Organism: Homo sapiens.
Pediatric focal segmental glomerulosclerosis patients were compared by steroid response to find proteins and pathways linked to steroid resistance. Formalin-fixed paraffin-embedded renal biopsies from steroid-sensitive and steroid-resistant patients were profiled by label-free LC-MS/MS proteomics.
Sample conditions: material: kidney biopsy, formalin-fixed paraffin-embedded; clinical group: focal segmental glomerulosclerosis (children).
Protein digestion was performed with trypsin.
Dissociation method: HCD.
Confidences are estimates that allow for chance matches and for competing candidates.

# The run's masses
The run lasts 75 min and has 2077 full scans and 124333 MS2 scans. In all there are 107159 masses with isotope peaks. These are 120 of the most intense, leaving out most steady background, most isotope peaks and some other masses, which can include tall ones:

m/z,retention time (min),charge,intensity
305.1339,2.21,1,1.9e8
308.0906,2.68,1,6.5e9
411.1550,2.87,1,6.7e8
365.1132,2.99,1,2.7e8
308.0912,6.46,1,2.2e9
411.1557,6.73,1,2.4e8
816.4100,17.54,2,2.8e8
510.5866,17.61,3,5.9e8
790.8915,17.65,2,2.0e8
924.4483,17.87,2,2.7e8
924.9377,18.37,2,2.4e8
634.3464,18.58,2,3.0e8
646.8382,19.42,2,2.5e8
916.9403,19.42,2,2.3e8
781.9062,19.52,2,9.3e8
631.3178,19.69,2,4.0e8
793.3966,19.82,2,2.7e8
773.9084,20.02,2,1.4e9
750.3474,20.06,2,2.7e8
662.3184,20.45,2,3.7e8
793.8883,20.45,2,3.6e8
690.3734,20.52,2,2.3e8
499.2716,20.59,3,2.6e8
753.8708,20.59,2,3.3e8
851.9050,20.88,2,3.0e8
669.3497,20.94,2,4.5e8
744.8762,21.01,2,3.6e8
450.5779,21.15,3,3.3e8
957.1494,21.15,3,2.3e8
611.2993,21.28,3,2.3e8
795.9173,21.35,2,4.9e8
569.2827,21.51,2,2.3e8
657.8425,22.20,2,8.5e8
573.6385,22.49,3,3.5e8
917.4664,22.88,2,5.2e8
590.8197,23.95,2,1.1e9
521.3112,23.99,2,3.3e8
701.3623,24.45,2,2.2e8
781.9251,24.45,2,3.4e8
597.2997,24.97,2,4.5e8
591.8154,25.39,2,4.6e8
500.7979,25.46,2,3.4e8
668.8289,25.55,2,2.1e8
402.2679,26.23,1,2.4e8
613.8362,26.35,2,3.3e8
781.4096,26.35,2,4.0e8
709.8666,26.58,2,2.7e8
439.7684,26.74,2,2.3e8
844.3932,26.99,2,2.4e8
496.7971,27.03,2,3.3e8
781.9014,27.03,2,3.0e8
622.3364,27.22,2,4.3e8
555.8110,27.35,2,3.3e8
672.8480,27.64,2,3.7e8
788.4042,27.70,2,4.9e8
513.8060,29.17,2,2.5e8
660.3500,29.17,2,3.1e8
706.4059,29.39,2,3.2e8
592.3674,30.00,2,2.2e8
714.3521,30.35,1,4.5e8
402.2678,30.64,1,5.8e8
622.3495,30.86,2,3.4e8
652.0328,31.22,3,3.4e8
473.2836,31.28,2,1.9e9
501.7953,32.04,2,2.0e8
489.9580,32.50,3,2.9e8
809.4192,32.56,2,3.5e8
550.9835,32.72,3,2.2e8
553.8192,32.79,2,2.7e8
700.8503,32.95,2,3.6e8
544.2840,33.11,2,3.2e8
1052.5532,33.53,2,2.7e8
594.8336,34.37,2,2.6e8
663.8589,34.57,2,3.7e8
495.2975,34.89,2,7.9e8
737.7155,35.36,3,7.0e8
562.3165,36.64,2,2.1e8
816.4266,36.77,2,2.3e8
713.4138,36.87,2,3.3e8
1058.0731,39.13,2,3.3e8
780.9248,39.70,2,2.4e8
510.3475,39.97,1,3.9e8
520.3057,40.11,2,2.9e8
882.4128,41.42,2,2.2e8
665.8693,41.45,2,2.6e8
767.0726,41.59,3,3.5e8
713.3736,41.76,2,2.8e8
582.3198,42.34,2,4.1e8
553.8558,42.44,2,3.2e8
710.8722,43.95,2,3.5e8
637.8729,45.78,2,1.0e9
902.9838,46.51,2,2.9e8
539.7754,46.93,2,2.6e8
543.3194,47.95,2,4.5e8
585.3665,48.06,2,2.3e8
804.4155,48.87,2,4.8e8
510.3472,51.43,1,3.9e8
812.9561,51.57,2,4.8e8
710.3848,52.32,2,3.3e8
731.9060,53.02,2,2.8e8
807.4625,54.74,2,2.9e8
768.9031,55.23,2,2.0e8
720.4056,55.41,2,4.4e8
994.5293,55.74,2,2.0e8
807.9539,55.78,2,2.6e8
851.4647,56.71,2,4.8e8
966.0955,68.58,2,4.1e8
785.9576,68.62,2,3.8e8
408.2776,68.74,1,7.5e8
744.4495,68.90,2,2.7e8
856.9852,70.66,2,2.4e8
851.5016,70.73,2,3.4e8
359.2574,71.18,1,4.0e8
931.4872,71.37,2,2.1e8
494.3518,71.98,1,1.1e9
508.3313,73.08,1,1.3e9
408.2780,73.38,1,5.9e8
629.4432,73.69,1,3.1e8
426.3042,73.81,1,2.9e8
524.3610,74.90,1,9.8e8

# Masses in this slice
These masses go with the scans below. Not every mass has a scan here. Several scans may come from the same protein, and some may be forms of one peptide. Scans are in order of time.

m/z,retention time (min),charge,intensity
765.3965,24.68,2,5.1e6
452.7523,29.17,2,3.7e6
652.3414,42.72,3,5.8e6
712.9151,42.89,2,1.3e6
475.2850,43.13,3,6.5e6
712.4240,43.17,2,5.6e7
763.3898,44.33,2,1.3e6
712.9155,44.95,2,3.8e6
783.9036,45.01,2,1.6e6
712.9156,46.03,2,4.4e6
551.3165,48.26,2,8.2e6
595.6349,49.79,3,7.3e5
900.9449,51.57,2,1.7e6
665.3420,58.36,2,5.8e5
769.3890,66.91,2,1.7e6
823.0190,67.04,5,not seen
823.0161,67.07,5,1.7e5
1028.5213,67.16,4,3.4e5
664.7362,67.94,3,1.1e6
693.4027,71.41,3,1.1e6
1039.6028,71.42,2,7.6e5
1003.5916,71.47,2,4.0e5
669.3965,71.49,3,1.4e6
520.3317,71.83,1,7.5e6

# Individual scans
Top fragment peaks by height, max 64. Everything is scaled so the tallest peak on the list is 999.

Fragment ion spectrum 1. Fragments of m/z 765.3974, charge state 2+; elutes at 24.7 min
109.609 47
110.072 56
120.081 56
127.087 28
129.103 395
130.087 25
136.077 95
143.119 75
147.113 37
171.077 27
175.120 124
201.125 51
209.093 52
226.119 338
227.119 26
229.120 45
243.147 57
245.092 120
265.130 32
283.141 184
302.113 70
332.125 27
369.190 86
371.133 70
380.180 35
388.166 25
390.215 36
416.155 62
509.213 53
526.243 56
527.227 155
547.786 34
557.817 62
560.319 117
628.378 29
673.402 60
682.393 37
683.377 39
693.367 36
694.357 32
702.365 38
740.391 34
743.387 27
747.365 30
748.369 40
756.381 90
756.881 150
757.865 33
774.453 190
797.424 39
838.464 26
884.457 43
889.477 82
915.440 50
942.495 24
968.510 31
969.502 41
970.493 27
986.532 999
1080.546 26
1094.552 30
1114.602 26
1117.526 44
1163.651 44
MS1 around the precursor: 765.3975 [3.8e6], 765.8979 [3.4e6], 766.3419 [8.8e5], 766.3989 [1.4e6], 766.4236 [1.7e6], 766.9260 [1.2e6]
Rank 1: FD(-18.01)GNKPDTLGLNTR, 85%
Labelled peaks: immonium F (120.081), y1+ (175.120), int. NK (243.147), b2+ (245.092), b3+ (302.113), a4+ (388.166), y3+ (390.215), b4+ (416.155), b5-H2O+ (526.243), b5-NH3+ (527.227), y10++ (557.817), y5+ (560.319), y6+ (673.402), prec-H2O++ (756.381), prec-NH3++ (756.881), y7+ (774.453), y8+ (889.477), y9-H2O+ (968.510), y9-NH3+ (969.502), y9+ (986.532)

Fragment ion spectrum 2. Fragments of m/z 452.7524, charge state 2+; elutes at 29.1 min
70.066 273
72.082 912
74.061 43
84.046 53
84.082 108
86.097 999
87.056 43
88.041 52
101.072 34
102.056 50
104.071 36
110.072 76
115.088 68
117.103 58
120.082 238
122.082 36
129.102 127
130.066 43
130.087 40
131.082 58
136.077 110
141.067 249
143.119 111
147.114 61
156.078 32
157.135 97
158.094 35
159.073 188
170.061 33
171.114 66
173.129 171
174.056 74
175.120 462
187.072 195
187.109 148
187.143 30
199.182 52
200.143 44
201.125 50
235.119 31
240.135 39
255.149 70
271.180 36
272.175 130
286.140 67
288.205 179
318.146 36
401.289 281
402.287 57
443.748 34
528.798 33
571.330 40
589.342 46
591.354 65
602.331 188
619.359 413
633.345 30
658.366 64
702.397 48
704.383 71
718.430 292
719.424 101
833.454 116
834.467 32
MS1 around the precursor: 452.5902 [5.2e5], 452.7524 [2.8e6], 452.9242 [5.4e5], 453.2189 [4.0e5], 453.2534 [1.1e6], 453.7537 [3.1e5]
Rank 1: ADVW(+31.99)LIR, 90%
Labelled peaks: immonium V (72.082), immonium L/I (86.097), immonium D (88.041), y1-NH3+ (158.094), y1+ (175.120), b2+ (187.072), y2-NH3+ (271.180), b3+ (286.140), y2+ (288.205), int. VW(+31.99) (318.146), y3+ (401.289), prec-H2O++ (443.748), y4-NH3+ (602.331), y4+ (619.359), y5+ (718.430), y6+ (833.454)

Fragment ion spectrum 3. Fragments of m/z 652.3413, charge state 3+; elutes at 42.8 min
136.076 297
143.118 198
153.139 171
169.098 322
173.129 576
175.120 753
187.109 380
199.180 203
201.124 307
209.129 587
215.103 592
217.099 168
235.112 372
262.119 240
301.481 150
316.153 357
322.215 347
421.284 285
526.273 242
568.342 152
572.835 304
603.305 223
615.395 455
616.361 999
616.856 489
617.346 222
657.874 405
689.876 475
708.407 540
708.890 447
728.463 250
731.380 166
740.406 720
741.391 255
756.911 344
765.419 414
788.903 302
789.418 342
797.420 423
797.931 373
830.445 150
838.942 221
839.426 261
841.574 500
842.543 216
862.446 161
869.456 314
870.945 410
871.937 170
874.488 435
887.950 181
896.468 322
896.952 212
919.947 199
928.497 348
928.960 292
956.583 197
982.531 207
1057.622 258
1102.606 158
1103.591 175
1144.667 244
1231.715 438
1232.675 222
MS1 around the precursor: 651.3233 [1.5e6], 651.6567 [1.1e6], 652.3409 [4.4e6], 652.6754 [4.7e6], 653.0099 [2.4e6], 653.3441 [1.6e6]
Rank 1: VDFNTM(+15.99)SSTDLLNALK(+14.02)R, 85%
Labelled peaks: y1+ (175.120), a2+ (187.109), b2+ (215.103), int. FN (262.119), y7++ (421.284), y10++ (572.835), y5+ (615.395), y11++ (616.361), y12-CH4SO++ (657.874), y12++ (689.876), y6+ (728.463), y13-H2O++ (731.380), y13++ (740.406), y14-CH4SO++ (765.419), y14-NH3++ (788.903), y14++ (797.420), y7+ (841.574), y15-NH3++ (862.446), y15++ (870.945), y16-NH3++ (919.947), y8+ (956.583), y9+ (1057.622), y10+ (1144.667), y11+ (1231.715)

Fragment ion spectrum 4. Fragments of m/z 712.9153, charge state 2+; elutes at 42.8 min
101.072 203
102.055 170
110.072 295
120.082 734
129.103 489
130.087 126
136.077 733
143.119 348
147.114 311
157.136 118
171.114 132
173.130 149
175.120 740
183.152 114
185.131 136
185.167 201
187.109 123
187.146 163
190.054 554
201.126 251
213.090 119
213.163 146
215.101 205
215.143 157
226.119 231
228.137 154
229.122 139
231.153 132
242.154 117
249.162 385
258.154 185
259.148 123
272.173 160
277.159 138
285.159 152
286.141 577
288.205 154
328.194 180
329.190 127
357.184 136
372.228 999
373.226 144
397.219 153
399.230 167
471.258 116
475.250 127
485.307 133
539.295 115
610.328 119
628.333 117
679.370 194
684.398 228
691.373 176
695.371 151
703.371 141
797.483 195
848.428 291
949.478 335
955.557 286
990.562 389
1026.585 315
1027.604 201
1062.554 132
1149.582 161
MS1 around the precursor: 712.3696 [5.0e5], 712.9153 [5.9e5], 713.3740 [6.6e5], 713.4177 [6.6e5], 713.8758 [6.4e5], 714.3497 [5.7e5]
Rank 1: AN(+0.98)VIASALAQIPQK, 98%
Labelled peaks: immonium Q (101.072), y1-H2O+ (129.103), y1-NH3+ (130.087), y1+ (147.114), b3+ (286.141), y3+ (372.228), b4+ (399.230), y4+ (485.307), b7-H2O+ (610.328), b7+ (628.333), y6+ (684.398), y7+ (797.483), y9+ (955.557), y10+ (1026.585)

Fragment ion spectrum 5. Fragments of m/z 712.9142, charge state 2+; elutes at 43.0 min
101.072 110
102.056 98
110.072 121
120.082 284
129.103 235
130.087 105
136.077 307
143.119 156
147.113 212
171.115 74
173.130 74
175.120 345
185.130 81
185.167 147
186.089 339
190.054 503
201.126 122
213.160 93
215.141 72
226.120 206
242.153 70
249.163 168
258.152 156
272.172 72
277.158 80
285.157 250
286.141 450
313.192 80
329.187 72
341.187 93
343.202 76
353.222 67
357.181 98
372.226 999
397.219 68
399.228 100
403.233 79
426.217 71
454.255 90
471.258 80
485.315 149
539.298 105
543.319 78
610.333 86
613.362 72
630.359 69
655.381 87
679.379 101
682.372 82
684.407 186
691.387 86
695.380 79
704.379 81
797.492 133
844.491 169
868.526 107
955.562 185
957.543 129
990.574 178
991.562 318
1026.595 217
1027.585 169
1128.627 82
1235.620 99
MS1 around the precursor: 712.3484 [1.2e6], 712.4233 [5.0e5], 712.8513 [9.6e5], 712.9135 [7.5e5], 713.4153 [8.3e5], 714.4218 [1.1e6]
The same precursor as scan 4 and at about the same time. Recurring here: that scan's b4+, y1+, y3+, y4+, y6+, y7+, y9+ and y10+.
Rank 1: AN(+0.98)VIASALAQIPQK, 70%
Labelled peaks: immonium Q (101.072), y1-H2O+ (129.103), y1-NH3+ (130.087), y1+ (147.113), b3+ (286.141), int. IASA (343.202), y3+ (372.226), b4+ (399.228), y4+ (485.315), y6+ (684.407), y7+ (797.492), y8+ (868.526), y9+ (955.562), y10+ (1026.595)

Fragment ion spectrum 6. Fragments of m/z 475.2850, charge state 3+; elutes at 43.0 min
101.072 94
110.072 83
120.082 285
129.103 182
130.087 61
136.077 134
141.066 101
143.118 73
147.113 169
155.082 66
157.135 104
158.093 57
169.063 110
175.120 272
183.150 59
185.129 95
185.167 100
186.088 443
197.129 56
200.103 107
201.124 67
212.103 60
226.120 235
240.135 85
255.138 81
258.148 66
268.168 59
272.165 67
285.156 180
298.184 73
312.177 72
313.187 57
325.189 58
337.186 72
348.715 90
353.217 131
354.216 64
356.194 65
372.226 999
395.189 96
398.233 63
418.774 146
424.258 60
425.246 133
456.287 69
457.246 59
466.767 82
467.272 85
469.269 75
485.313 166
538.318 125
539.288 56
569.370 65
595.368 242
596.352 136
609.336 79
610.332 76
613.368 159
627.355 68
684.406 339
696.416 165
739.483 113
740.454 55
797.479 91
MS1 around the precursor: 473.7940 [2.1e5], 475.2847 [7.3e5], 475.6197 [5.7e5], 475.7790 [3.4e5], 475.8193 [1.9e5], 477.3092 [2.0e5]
Against scan 4, this peptide measures about 0.98 Da lighter. The peaks in common include scan 4's y1+, y3+, y4+, y6+ and y7+. Moved by the same mass: scan 4's b3+ to 285.156, b7+ to 627.355.
Rank 1: ANVIASALAQIPQK, 99%
Labelled peaks: immonium Q (101.072), y1-H2O+ (129.103), y1-NH3+ (130.087), y1+ (147.113), a2+ (158.093), b2-NH3+ (169.063), b2+ (186.088), y2-NH3+ (258.148), b3+ (285.156), int. LAQ (313.187), y3-H2O+ (354.216), y3+ (372.226), b4+ (398.233), b5+ (469.269), y4+ (485.313), b6-NH3+ (539.288), b7-H2O+ (609.336), y5+ (613.368), b7+ (627.355), y6+ (684.406), y7+ (797.479)

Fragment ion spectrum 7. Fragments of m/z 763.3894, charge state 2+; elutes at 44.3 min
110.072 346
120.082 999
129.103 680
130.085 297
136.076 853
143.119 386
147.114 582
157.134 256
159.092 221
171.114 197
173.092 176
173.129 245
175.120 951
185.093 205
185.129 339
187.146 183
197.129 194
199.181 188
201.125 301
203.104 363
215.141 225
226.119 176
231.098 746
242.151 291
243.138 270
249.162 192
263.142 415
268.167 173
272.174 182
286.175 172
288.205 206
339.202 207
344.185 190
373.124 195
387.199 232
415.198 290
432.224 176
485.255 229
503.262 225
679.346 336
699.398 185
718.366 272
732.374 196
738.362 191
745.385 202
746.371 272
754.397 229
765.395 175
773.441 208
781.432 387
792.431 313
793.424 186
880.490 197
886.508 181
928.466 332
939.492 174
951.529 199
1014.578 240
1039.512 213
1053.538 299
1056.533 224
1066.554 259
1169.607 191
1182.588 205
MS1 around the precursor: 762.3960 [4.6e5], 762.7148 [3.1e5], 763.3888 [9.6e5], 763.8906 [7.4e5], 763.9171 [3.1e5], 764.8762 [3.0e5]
Rank 1: TELENFIM(+31.99)QQIK, 90%
Labelled peaks: immonium F (120.082), y1-H2O+ (129.103), y1-NH3+ (130.085), y1+ (147.114), a2+ (203.104), b2+ (231.098), b3+ (344.185), y5+ (679.346), y6+ (792.431), y7+ (939.492), y8+ (1053.538), y9+ (1182.588)

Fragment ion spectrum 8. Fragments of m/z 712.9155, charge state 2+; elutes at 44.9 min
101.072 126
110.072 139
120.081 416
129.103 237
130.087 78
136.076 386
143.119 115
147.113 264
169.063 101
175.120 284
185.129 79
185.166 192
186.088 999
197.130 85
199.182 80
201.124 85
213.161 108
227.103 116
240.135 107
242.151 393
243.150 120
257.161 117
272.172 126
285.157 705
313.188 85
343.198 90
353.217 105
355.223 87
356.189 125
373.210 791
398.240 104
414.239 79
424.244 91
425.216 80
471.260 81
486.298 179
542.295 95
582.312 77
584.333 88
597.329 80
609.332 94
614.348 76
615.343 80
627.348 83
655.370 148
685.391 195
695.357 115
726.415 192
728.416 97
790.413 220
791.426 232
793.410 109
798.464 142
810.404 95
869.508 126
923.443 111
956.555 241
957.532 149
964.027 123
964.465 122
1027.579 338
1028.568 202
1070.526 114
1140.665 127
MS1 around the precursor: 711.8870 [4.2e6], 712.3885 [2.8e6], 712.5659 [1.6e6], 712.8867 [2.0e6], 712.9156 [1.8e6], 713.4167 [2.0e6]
Relative to scan 6, this peptide measures about 0.98 Da heavier. Recurring here: scan 6's b2+, b3+, b4+, b7+ and y1+. Shifted by that mass: scan 6's y3+ to 373.210, y4+ to 486.298, y5+ to 614.348, y6+ to 685.391, y7+ to 798.464.
Rank 1: ANVIASALAQIPQ(+0.98)K, 85%
Labelled peaks: immonium Q (101.072), y1-H2O+ (129.103), y1-NH3+ (130.087), y1+ (147.113), b2-NH3+ (169.063), int. IA (185.129), int. VI-CO (185.166), b2+ (186.088), int. VI (213.161), int. PQ(+0.98) (227.103), int. QI (242.151), a3+ (257.161), b3+ (285.157), int. LAQ (313.188), int. IASA (343.198), y3+ (373.210), b4+ (398.240), y4+ (486.298), y5-NH3+ (597.329), b7-H2O+ (609.332), y5+ (614.348), b7+ (627.348), y6+ (685.391), y7+ (798.464), y8+ (869.508), y9+ (956.555), y10+ (1027.579), y11+ (1140.665)

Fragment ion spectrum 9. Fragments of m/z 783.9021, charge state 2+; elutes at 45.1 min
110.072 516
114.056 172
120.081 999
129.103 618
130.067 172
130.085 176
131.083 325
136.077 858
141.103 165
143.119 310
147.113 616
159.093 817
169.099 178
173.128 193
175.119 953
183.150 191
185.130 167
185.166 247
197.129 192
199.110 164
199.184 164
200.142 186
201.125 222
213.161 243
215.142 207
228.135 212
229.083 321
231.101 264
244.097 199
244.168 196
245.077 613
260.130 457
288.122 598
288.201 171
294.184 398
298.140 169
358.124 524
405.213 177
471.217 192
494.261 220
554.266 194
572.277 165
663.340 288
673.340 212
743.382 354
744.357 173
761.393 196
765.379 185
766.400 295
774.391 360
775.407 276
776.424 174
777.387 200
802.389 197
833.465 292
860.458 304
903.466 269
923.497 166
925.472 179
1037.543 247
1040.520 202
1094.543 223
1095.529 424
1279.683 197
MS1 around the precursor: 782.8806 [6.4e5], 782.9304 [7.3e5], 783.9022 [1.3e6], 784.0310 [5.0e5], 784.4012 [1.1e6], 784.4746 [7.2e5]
Rank 1: TE(+57.02)LENFIM(+15.99)QQIK, 45% or (+57.02)-TELENFIM(+15.99)QQIK, 25%
Labelled peaks for the leading candidate: immonium F (120.081), y1-H2O+ (129.103), y1-NH3+ (130.085), y1+ (147.113), b2+ (288.122), y5+ (663.340), y6+ (776.424), y7+ (923.497), y8+ (1037.543), y10+ (1279.683)

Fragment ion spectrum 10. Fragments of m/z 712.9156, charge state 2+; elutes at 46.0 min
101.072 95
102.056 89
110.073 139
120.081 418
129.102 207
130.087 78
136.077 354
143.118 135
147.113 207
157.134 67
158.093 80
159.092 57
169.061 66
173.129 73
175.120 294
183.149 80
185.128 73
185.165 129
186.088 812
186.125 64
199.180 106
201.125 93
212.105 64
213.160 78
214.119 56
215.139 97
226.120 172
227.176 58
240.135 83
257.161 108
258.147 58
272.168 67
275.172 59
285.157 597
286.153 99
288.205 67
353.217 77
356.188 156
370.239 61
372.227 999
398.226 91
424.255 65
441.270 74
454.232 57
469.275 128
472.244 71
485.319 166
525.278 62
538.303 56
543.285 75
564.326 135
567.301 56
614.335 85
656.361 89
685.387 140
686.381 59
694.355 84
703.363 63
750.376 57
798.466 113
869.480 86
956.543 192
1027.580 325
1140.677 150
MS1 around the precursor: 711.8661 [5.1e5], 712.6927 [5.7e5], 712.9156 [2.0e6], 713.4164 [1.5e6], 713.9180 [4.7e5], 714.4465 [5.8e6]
The same precursor as scan 8. A modification may sit on another residue here, which would move the fragments between the two sites. Shared peaks include scan 8's b2+, b3+, y1+, y6+, y7+, y9+, y10+ and y11+.
Rank 1: ANVIASALAQ(+0.98)IPQK, 98%
Labelled peaks: immonium Q (101.072), y1-H2O+ (129.102), y1-NH3+ (130.087), y1+ (147.113), int. IA-CO (157.134), a2+ (158.093), b2-NH3+ (169.061), int. IA (185.128), int. VI-CO (185.165), b2+ (186.088), int. NV-CO (186.125), int. VI (213.160), int. NV (214.119), int. PQ (226.120), a3+ (257.161), y2-NH3+ (258.147), y2+ (275.172), b3+ (285.157), y3+ (372.227), b5+ (469.275), b6-H2O+ (538.303), y6+ (685.387), y7+ (798.466), y9+ (956.543), y10+ (1027.580), y11+ (1140.677)

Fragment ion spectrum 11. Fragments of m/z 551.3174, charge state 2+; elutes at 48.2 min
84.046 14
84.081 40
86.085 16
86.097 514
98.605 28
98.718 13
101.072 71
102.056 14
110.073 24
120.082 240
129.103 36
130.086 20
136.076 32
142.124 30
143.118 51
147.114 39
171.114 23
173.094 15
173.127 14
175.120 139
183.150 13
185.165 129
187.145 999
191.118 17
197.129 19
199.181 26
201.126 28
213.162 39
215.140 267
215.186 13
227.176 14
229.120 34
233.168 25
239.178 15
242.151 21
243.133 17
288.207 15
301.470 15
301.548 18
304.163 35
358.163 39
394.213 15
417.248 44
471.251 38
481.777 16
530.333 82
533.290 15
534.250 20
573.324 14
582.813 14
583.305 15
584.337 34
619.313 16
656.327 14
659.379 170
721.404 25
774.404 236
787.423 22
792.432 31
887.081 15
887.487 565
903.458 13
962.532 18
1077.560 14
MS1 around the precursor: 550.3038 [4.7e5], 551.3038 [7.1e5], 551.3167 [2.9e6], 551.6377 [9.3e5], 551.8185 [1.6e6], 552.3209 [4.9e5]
Rank 1: TILDELIQ(+0.98)R, 99%
Labelled peaks: immonium E-H2O (84.046), immonium L/I (86.097), immonium E (102.056), y1+ (175.120), a2+ (187.145), b2-H2O+ (197.129), int. IL-CO (199.181), int. LD-CO (201.126), b2+ (215.140), int. IL (227.176), int. LD (229.120), int. EL (243.133), y2+ (304.163), int. LDE (358.163), y3+ (417.248), y4+ (530.333), y5+ (659.379), y6+ (774.404), y7+ (887.487)

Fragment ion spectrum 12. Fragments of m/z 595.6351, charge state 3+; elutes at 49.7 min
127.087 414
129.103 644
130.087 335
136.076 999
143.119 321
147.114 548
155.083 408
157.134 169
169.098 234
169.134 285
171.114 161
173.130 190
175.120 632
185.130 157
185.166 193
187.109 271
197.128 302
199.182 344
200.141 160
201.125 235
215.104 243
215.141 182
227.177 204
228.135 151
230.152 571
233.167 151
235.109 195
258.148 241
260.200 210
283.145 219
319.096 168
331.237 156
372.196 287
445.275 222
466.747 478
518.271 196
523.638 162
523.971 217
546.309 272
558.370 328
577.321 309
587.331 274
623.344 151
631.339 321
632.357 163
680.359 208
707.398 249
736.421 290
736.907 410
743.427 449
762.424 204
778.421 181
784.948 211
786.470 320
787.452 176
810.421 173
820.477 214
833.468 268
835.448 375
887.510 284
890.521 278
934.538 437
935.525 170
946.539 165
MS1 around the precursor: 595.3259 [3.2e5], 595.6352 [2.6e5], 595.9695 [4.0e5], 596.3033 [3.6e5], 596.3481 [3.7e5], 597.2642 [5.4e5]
Relative to scan 3, the neutral mass is about 170.12 Da lighter. Shared peaks include scan 3's b2+. Shifted by that mass: that scan's y5+ to 445.275 (y4+ here), y8+ to 786.470 (y7+ here), y9+ to 887.510 (y8+ here).
Rank 1: VDFNTM(+15.99)SSTDLLNALK, 99%
Labelled peaks: y1-H2O+ (129.103), y1-NH3+ (130.087), y1+ (147.114), a2+ (187.109), b2+ (215.104), y2+ (260.200), y3+ (331.237), y4+ (445.275), y5+ (558.370), y7+ (786.470), y8+ (887.510)

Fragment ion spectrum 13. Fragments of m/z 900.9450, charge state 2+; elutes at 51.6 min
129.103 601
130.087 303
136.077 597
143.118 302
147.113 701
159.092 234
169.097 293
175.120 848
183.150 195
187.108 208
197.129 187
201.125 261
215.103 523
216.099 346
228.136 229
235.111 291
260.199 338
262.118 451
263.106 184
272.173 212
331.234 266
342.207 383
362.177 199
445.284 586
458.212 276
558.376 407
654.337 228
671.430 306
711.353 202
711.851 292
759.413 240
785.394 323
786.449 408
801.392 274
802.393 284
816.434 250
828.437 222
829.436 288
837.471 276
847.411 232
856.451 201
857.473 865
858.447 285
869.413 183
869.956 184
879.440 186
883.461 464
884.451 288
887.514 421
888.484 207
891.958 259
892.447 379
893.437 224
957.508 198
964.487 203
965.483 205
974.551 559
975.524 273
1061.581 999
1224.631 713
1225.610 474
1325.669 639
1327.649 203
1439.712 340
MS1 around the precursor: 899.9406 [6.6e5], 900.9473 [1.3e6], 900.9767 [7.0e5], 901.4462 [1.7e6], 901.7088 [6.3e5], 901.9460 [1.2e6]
Against scan 12, the neutral mass is about 15.99 Da heavier. Recurring here: scan 12's b2+, y1+, y2+, y3+, y4+ and y8+.
Rank 1: VDFNTM(+31.99)SSTDLLNALK, 90%
Labelled peaks: y1-H2O+ (129.103), y1-NH3+ (130.087), y1+ (147.113), a2+ (187.108), b2+ (215.103), y2+ (260.199), y3+ (331.234), b3+ (362.177), y4+ (445.284), b4-H2O+ (458.212), y12-H2O++ (654.337), y13-H2O++ (711.353), y13-NH3++ (711.851), y8+ (887.514), y9-NH3+ (957.508), y9+ (974.551), y10+ (1061.581), y11+ (1224.631), y12+ (1325.669), y13+ (1439.712)

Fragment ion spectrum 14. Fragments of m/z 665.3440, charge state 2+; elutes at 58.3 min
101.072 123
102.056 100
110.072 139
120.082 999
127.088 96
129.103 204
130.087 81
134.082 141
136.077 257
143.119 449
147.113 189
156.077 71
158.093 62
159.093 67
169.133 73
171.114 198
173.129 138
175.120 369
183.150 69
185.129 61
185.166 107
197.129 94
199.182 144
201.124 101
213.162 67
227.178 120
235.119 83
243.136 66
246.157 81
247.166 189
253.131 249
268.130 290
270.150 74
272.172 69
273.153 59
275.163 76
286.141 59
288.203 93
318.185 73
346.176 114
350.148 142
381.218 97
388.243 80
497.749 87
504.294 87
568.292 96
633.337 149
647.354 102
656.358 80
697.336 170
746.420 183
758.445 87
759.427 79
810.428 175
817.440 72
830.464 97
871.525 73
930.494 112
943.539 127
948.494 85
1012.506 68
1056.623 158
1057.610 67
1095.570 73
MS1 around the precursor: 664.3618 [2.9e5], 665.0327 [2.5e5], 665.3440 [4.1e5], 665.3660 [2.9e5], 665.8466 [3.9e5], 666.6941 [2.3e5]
Rank 1: AVFW(+15.99)IEFVM(+15.99)R, 90%
Labelled peaks: immonium E (102.056), immonium F (120.082), a2+ (143.119), y1-NH3+ (158.093), immonium W (159.093), b2+ (171.114), y1+ (175.120), b3+ (318.185), y7-H2O++ (497.749), y4-CH4SO+ (504.294), y4+ (568.292), b5+ (633.337), y5+ (697.336), y6-CH4SO+ (746.420), y6+ (810.428), y7-CH4SO+ (948.494), y7+ (1012.506), y8-CH4SO+ (1095.570)

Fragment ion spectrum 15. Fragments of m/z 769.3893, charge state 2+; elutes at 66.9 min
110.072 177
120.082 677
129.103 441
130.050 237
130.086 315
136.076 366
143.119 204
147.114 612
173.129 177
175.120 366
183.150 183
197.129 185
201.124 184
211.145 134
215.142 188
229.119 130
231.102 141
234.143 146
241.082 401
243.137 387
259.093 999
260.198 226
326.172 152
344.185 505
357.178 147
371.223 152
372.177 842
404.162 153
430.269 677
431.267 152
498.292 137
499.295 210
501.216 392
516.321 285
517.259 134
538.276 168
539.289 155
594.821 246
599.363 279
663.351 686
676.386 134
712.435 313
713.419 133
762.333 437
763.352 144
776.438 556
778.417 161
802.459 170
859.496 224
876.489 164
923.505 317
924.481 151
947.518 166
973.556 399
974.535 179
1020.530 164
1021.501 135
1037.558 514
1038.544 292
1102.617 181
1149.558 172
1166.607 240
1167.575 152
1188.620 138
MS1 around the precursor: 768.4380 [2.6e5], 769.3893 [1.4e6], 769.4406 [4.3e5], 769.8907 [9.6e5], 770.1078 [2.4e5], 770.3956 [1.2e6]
Rank 1: (+27.99)-TELENFIM(+15.99)QQIK, 90%
Labelled peaks: immonium F (120.082), y1-H2O+ (129.103), b1+ (130.050), y1-NH3+ (130.086), y1+ (147.114), int. EL-CO (215.142), b2-H2O+ (241.082), int. EL (243.137), b2+ (259.093), y2+ (260.198), a3+ (344.185), int. LEN (357.178), b3+ (372.177), int. M(+15.99)QQ (404.162), y4-NH3+ (499.295), b4+ (501.216), y4+ (516.321), y5+ (663.351), y6-CH4SO+ (712.435), b6+ (762.333), y6+ (776.438), y7+ (923.505), y8-CH4SO+ (973.556), y8-NH3+ (1020.530), y8+ (1037.558), y9-NH3+ (1149.558)

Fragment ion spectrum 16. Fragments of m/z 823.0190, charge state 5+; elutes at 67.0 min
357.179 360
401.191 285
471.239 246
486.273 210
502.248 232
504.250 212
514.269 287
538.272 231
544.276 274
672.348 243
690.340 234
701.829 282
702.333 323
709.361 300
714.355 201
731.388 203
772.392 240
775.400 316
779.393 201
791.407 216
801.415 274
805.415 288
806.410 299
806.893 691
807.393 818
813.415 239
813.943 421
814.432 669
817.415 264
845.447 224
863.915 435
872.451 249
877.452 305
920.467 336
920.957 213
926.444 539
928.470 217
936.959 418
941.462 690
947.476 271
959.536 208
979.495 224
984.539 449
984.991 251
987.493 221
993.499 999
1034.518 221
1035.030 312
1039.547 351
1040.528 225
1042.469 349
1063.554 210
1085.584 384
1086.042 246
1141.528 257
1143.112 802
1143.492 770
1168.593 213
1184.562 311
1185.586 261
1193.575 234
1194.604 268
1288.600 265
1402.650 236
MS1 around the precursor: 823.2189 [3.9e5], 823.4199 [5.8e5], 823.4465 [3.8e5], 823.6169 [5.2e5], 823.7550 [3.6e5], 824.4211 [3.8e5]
Rank 1: AFITHGGANGIYEAIYHGIPM(+15.99)VGIPLFADQPDNIAHM(+15.99)K, 90%
Labelled peaks: y9+++ (357.179), int. IYHG (471.239), y4+ (502.248), int. PM(+15.99)VGI (514.269), y14+++ (538.272), int. PLFAD (544.276), b14++ (701.829), b14++ M+1 (702.333), y19+++ (709.361), y36^5 (779.393), y14++ (806.893), y14++ M+1 (807.393), y8-CH4SO+ (877.452), b10+ (926.444), b18++ (936.959), y8+ (941.462), b19-NH3++ (984.991), b19++ (993.499), b11+ (1039.547), b12-H2O+ (1184.562), b12-NH3+ (1185.586), b23++ (1193.575), b14+ (1402.650)

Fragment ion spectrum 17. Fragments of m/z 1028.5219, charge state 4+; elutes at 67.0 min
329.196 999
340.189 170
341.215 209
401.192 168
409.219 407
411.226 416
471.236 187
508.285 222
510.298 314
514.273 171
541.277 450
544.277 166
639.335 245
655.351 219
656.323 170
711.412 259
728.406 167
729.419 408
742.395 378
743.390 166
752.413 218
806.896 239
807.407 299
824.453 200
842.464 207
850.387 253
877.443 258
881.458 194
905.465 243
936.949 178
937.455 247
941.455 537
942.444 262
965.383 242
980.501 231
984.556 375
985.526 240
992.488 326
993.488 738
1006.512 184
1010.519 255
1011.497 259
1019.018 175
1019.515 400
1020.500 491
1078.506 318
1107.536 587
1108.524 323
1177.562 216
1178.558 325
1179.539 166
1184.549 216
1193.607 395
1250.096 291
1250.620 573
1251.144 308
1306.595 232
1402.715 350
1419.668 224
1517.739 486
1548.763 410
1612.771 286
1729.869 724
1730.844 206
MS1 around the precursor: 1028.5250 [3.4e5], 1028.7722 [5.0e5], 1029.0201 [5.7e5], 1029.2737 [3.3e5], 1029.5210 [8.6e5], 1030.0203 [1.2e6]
Same neutral mass as scan 16, at another charge and at about the same time. The peaks in common include that scan's b18++, b19++, y8+ and y14++.
Rank 1: AFITHGGANGIYEAIYHGIPM(+15.99)VGIPLFADQPDNIAHM(+15.99)K, 60%
Labelled peaks: y8++ (471.236), y14++ (806.896), b18++ (936.949), b18++ M+1 (937.455), y8+ (941.455), b19++ (993.488), y10+ (1184.549), b23++ (1193.607), y14+ (1612.771)

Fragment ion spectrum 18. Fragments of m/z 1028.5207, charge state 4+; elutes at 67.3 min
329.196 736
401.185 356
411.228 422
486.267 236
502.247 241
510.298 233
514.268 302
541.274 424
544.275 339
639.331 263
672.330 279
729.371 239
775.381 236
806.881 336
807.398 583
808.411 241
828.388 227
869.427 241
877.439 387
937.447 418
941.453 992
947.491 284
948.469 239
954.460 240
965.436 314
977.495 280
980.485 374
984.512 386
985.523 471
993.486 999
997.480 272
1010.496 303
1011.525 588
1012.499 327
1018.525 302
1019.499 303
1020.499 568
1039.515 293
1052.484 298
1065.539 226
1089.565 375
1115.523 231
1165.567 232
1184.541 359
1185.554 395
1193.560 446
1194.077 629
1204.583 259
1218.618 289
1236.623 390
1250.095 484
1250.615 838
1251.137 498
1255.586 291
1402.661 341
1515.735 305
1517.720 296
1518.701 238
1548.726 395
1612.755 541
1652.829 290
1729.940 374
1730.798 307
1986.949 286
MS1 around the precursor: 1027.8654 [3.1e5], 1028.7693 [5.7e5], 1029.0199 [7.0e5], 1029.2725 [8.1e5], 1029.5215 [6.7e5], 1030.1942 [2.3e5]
Same neutral mass as scan 16, at another charge and at about the same time. Shared peaks include scan 16's b14+, b19++, b23++, y4+, y8+ and y14++.
Rank 1: AFITHGGANGIYEAIYHGIPM(+15.99)VGIPLFADQPDNIAHM(+15.99)K, 90%
Labelled peaks: y4+ (502.247), int. PM(+15.99)VGI (514.268), int. PLFAD (544.275), int. PLFADQ (672.330), y6+ (729.371), y14++ (806.881), b9+ (869.427), y8-CH4SO+ (877.439), y8+ (941.453), b19++ (993.486), a11+ (1011.525), prec-CH4SO++++ (1012.499), b11+ (1039.515), y9-NH3+ (1052.484), b21++ (1115.523), y10+ (1184.541), b12-NH3+ (1185.554), b23++ (1193.560), b24++ (1250.095), y11+ (1255.586), b14+ (1402.661), b15+ (1515.735), y14+ (1612.755)

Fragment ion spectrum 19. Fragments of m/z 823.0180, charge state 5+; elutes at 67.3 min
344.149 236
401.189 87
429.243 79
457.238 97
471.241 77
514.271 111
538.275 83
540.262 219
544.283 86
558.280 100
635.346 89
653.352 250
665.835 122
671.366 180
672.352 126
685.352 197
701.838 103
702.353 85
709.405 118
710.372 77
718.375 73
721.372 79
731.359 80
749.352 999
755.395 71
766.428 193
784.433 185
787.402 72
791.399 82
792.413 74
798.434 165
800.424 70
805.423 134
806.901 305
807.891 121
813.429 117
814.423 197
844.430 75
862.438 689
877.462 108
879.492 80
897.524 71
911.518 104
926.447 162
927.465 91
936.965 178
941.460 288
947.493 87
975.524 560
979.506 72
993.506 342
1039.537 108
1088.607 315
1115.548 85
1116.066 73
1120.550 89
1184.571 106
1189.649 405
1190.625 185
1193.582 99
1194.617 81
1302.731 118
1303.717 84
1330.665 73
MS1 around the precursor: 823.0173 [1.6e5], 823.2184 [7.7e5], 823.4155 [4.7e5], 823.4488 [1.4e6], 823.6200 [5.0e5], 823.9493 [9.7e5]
The same neutral mass as scan 18, in a different charge state and at about the same time. Shared peaks include scan 18's b11+, b19++, b21++, b23++ and y8+.
Rank 1: AFITHGGANGIYEAIYHGIPM(+15.99)VGIPLFADQPDNIAHM(+15.99)K, 90%
Labelled peaks: int. PM(+15.99)VG (401.189), y8++ (471.241), int. PM(+15.99)VGI (514.271), y14+++ (538.275), int. PLFAD (544.283), b14++ (701.838), y13-H2O++ (749.352), b8+ (755.395), y14++ (806.901), y8-CH4SO+ (877.462), b10+ (926.447), y25+++ (927.465), b18++ (936.965), y8+ (941.460), b19++ (993.506), b11+ (1039.537), b21++ (1115.548), y10-CH4SO+ (1120.550), b12-H2O+ (1184.571), b23++ (1193.582)
Apparently also in the isolation window: EDVLTLLLPVM(+15.99)GDSK/2 at m/z 823.45, with b3+ (344.149), b5+ (558.280), b6+ (671.366), y8+ (862.438), y9+ (975.524), y10+ (1088.607)

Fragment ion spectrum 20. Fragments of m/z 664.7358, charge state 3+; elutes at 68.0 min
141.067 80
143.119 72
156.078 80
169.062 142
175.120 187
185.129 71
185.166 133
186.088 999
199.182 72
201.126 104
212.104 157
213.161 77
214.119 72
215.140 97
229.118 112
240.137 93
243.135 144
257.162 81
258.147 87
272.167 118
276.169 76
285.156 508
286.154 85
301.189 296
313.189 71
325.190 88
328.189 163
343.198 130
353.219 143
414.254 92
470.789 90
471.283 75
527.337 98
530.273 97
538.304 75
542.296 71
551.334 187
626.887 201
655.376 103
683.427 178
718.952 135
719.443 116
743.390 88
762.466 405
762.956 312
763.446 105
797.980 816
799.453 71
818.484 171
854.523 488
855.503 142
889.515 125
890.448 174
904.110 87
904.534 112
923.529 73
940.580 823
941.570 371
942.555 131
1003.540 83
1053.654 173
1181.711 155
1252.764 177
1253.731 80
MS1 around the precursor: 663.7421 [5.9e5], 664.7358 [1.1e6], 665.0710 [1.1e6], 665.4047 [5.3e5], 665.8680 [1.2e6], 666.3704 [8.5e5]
Compared with scan 6, this peptide measures about 568.35 Da heavier. The peaks in common include that scan's b2+ and b3+. Moved by the same mass: scan 6's y3+ to 940.580 (y7+ here), y4+ to 1053.654 (y8+ here), y5+ to 1181.711 (y9+ here), y6+ to 1252.764 (y10+ here).
Rank 1: ANVIASALAQIPQK(+14.02)VLWR, 80%
Labelled peaks: b2-NH3+ (169.062), y1+ (175.120), int. IA (185.129), int. VI-CO (185.166), b2+ (186.088), int. VI (213.161), int. NV (214.119), a3+ (257.162), b3+ (285.156), int. LAQ (313.189), int. IASA (343.198), y7++ (470.789), y8++ (527.337), b6-H2O+ (538.304), y10++ (626.887), y11++ (683.427), y12++ (718.952), y13++ (762.466), y14++ (797.980), y15++ (854.523), y7+ (940.580), y8+ (1053.654), y9+ (1181.711), y10+ (1252.764)

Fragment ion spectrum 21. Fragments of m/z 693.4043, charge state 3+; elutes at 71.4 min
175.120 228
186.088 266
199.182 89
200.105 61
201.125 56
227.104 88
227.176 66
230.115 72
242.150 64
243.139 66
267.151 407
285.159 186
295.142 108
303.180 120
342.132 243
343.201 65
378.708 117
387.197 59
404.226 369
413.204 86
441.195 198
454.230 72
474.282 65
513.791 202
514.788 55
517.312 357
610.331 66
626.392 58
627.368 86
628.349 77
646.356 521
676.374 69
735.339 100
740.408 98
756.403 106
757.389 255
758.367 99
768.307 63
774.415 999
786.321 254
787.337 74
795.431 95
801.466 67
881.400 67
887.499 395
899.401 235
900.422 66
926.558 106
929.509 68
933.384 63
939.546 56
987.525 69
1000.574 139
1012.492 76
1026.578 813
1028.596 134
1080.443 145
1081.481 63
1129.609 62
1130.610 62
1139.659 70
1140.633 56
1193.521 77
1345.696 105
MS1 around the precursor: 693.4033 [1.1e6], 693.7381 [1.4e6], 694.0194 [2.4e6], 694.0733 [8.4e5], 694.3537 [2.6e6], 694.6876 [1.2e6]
Rank 1: ANVIASALAQIPQK(+100.02)VLWR, 40%
Labelled peaks: y1+ (175.120), b2+ (186.088), int. ASA (230.115), b3+ (285.159), int. IASA (343.201), int. PQK(+100.02) (454.230), y3+ (474.282), y7++ (513.791), y5+ (801.466), y7+ (1026.578), y8+ (1139.659)

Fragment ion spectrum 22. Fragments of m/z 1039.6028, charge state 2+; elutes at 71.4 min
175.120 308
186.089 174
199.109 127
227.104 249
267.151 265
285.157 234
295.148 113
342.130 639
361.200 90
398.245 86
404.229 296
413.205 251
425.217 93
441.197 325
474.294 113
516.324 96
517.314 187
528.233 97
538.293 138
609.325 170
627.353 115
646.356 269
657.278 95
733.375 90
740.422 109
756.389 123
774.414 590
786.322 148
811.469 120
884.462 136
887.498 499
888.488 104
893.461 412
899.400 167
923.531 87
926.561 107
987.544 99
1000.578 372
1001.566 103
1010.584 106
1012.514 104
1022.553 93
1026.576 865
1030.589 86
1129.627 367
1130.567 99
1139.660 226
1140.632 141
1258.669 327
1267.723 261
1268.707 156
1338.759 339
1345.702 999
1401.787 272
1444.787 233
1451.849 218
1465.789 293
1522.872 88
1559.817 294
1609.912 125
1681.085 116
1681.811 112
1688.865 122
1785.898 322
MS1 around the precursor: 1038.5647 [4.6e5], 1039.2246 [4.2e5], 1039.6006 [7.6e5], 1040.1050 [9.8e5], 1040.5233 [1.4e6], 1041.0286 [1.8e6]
Against scan 6, the neutral mass is about 654.36 Da heavier. The peaks in common include scan 6's b2+, b3+ and b7+. Shifted by that mass: scan 6's y3+ to 1026.576 (y7+ here), y4+ to 1139.660 (y8+ here), y5+ to 1267.723 (y9+ here), y6+ to 1338.759 (y10+ here), y7+ to 1451.849 (y11+ here).
Rank 1: ANVIASALAQIPQK(+100.02)VLWR, 85%
Labelled peaks: y1+ (175.120), b2+ (186.089), b3+ (285.157), y2+ (361.200), b4+ (398.245), b7+ (627.353), b9+ (811.469), y7+ (1026.576), prec-H2O++ (1030.589), y8+ (1139.660), y9+ (1267.723), y10+ (1338.759), y11+ (1451.849), y12+ (1522.872), y13+ (1609.912)

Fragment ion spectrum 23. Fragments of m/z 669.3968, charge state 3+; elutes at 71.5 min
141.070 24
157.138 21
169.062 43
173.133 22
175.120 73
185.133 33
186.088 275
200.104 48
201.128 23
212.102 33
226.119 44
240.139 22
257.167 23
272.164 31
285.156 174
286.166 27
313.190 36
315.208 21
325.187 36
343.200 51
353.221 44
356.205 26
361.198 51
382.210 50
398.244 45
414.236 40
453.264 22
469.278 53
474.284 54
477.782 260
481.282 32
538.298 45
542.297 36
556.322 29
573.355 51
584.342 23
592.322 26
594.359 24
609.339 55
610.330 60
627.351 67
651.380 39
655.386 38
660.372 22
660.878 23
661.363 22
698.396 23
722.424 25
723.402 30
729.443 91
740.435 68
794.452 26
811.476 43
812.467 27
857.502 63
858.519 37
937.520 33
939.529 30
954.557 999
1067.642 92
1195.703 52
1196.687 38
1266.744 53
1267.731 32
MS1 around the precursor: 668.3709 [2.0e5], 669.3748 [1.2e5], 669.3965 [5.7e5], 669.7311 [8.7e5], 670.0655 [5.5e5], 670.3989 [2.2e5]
Compared with scan 22, this peptide measures about 72.02 Da lighter. Recurring here: scan 22's b2+, b3+, b4+, b7+, b9+, y1+ and y2+. Shifted by that mass: that scan's y7+ to 954.557, y8+ to 1067.642, y9+ to 1195.703, y10+ to 1266.744.
Rank 1: ANVIASALAQIPQK(+27.99)VLWR, 90%
Labelled peaks: b2-NH3+ (169.062), y1+ (175.120), b2+ (186.088), int. AQ (200.104), int. PQ (226.119), a3+ (257.167), int. IAS (272.164), b3+ (285.156), int. LAQ (313.190), int. IASA (343.200), y2+ (361.198), int. PQK(+27.99) (382.210), b4+ (398.244), b5+ (469.278), y3+ (474.284), y7++ (477.782), int. PQK(+27.99)V (481.282), b6-H2O+ (538.298), y4-NH3+ (556.322), y4+ (573.355), b7-H2O+ (609.339), b7-NH3+ (610.330), b7+ (627.351), b8-H2O+ (722.424), b8-NH3+ (723.402), y5+ (729.443), b8+ (740.435), b9-NH3+ (794.452), b9+ (811.476), y6+ (857.502), y7-NH3+ (937.520), b10+ (939.529), y7+ (954.557), y8+ (1067.642), y9+ (1195.703), y10+ (1266.744)

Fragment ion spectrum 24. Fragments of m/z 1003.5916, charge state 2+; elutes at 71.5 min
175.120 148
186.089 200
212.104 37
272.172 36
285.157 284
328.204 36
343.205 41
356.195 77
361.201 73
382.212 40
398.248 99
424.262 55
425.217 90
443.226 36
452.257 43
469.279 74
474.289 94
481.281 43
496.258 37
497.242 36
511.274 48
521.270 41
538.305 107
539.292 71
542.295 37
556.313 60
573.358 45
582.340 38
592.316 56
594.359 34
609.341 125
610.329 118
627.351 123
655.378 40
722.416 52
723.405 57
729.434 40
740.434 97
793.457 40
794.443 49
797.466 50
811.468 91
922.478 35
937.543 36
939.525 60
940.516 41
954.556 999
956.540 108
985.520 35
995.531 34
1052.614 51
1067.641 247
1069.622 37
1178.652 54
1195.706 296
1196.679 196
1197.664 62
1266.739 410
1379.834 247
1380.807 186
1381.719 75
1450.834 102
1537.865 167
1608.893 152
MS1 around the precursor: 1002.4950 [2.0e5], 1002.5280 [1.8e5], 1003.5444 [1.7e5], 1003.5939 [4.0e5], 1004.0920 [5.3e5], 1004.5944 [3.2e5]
The same neutral mass as scan 23, in a different charge state and at about the same time. Shared peaks include scan 23's y2+, y3+, y4+, y5+, y7+, y8+, y9+ and y10+.
Rank 1: ANVIASALAQIPQK(+27.99)VLWR, 90%
Labelled peaks: y1+ (175.120), b2+ (186.089), b3+ (285.157), y2+ (361.201), int. PQK(+27.99) (382.212), b5-NH3+ (452.257), b5+ (469.279), y3+ (474.289), int. PQK(+27.99)V (481.281), b6-H2O+ (538.305), b6-NH3+ (539.292), b6+ (556.313), y4+ (573.358), int. PQK(+27.99)VL (594.359), b7-H2O+ (609.341), b7-NH3+ (610.329), b7+ (627.351), b8-H2O+ (722.416), b8-NH3+ (723.405), y5+ (729.434), b8+ (740.434), b9-H2O+ (793.457), b9-NH3+ (794.443), b9+ (811.468), y7-NH3+ (937.543), b10+ (939.525), y7+ (954.556), b11+ (1052.614), y8+ (1067.641), y9-NH3+ (1178.652), y9+ (1195.706), y10+ (1266.739), y11+ (1379.834), y12+ (1450.834), y13+ (1537.865)

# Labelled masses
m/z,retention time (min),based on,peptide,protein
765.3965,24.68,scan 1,FD(-18.01)GNKPDTLGLNTR,UGT2B7 (or a close relative)
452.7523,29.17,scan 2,ADVW(+31.99)LIR,UGT2B7
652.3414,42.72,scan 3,VDFNTM(+15.99)SSTDLLNALK(+14.02)R,UGT2B7
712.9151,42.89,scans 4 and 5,AN(+0.98)VIASALAQIPQK,UGT2B7
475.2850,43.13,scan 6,ANVIASALAQIPQK,UGT2B7
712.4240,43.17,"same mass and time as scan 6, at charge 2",ANVIASALAQIPQK,UGT2B7
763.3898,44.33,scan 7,TELENFIM(+31.99)QQIK,UGT2B7
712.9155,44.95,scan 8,ANVIASALAQIPQ(+0.98)K,UGT2B7
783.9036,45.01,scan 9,TE(+57.02)LENFIM(+15.99)QQIK (only a guess),"UGT2B7, if the peptide is right"
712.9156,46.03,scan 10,ANVIASALAQ(+0.98)IPQK,UGT2B7
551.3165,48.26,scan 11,TILDELIQ(+0.98)R,UGT2B7
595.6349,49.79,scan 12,VDFNTM(+15.99)SSTDLLNALK,UGT2B7 (or a close relative)
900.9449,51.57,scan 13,VDFNTM(+31.99)SSTDLLNALK,UGT2B7 (or a close relative)
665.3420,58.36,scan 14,AVFW(+15.99)IEFVM(+15.99)R,UGT2B7 (or a close relative)
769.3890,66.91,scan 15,(+27.99)-TELENFIM(+15.99)QQIK,UGT2B7
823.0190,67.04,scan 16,AFITHGGANGIYEAIYHGIPM(+15.99)VGIPLFADQPDNIAHM(+15.99)K,UGT2B7
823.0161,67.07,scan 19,AFITHGGANGIYEAIYHGIPM(+15.99)VGIPLFADQPDNIAHM(+15.99)K,UGT2B7
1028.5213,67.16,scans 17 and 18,AFITHGGANGIYEAIYHGIPM(+15.99)VGIPLFADQPDNIAHM(+15.99)K,UGT2B7
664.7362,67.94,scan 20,ANVIASALAQIPQK(+14.02)VLWR (uncertain),"UGT2B7, if the peptide is right"
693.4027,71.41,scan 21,ANVIASALAQIPQK(+100.02)VLWR (only a guess),"UGT2B7, if the peptide is right"
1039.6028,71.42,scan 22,ANVIASALAQIPQK(+100.02)VLWR,UGT2B7
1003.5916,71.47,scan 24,ANVIASALAQIPQK(+27.99)VLWR,UGT2B7
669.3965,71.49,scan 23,ANVIASALAQIPQK(+27.99)VLWR,UGT2B7
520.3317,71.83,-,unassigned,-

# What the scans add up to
- Scans 1, 2, 3, 4, 6, 7, 8, 10, 11, 12, 13, 14, 15, 16, 18, 19, 22, 23 and 24: 10 peptides of UDP-glucuronosyltransferase 2B7 (UGT2B7, P16662). These scans cover residues 41-49, 84-95, 253-259, 321-352, 370-407, 415-431 and 460-469 of its 529 residues. 3 of the peptides could also come from a close relative. Scans 5, 9, 17, 20 and 21 may belong here too.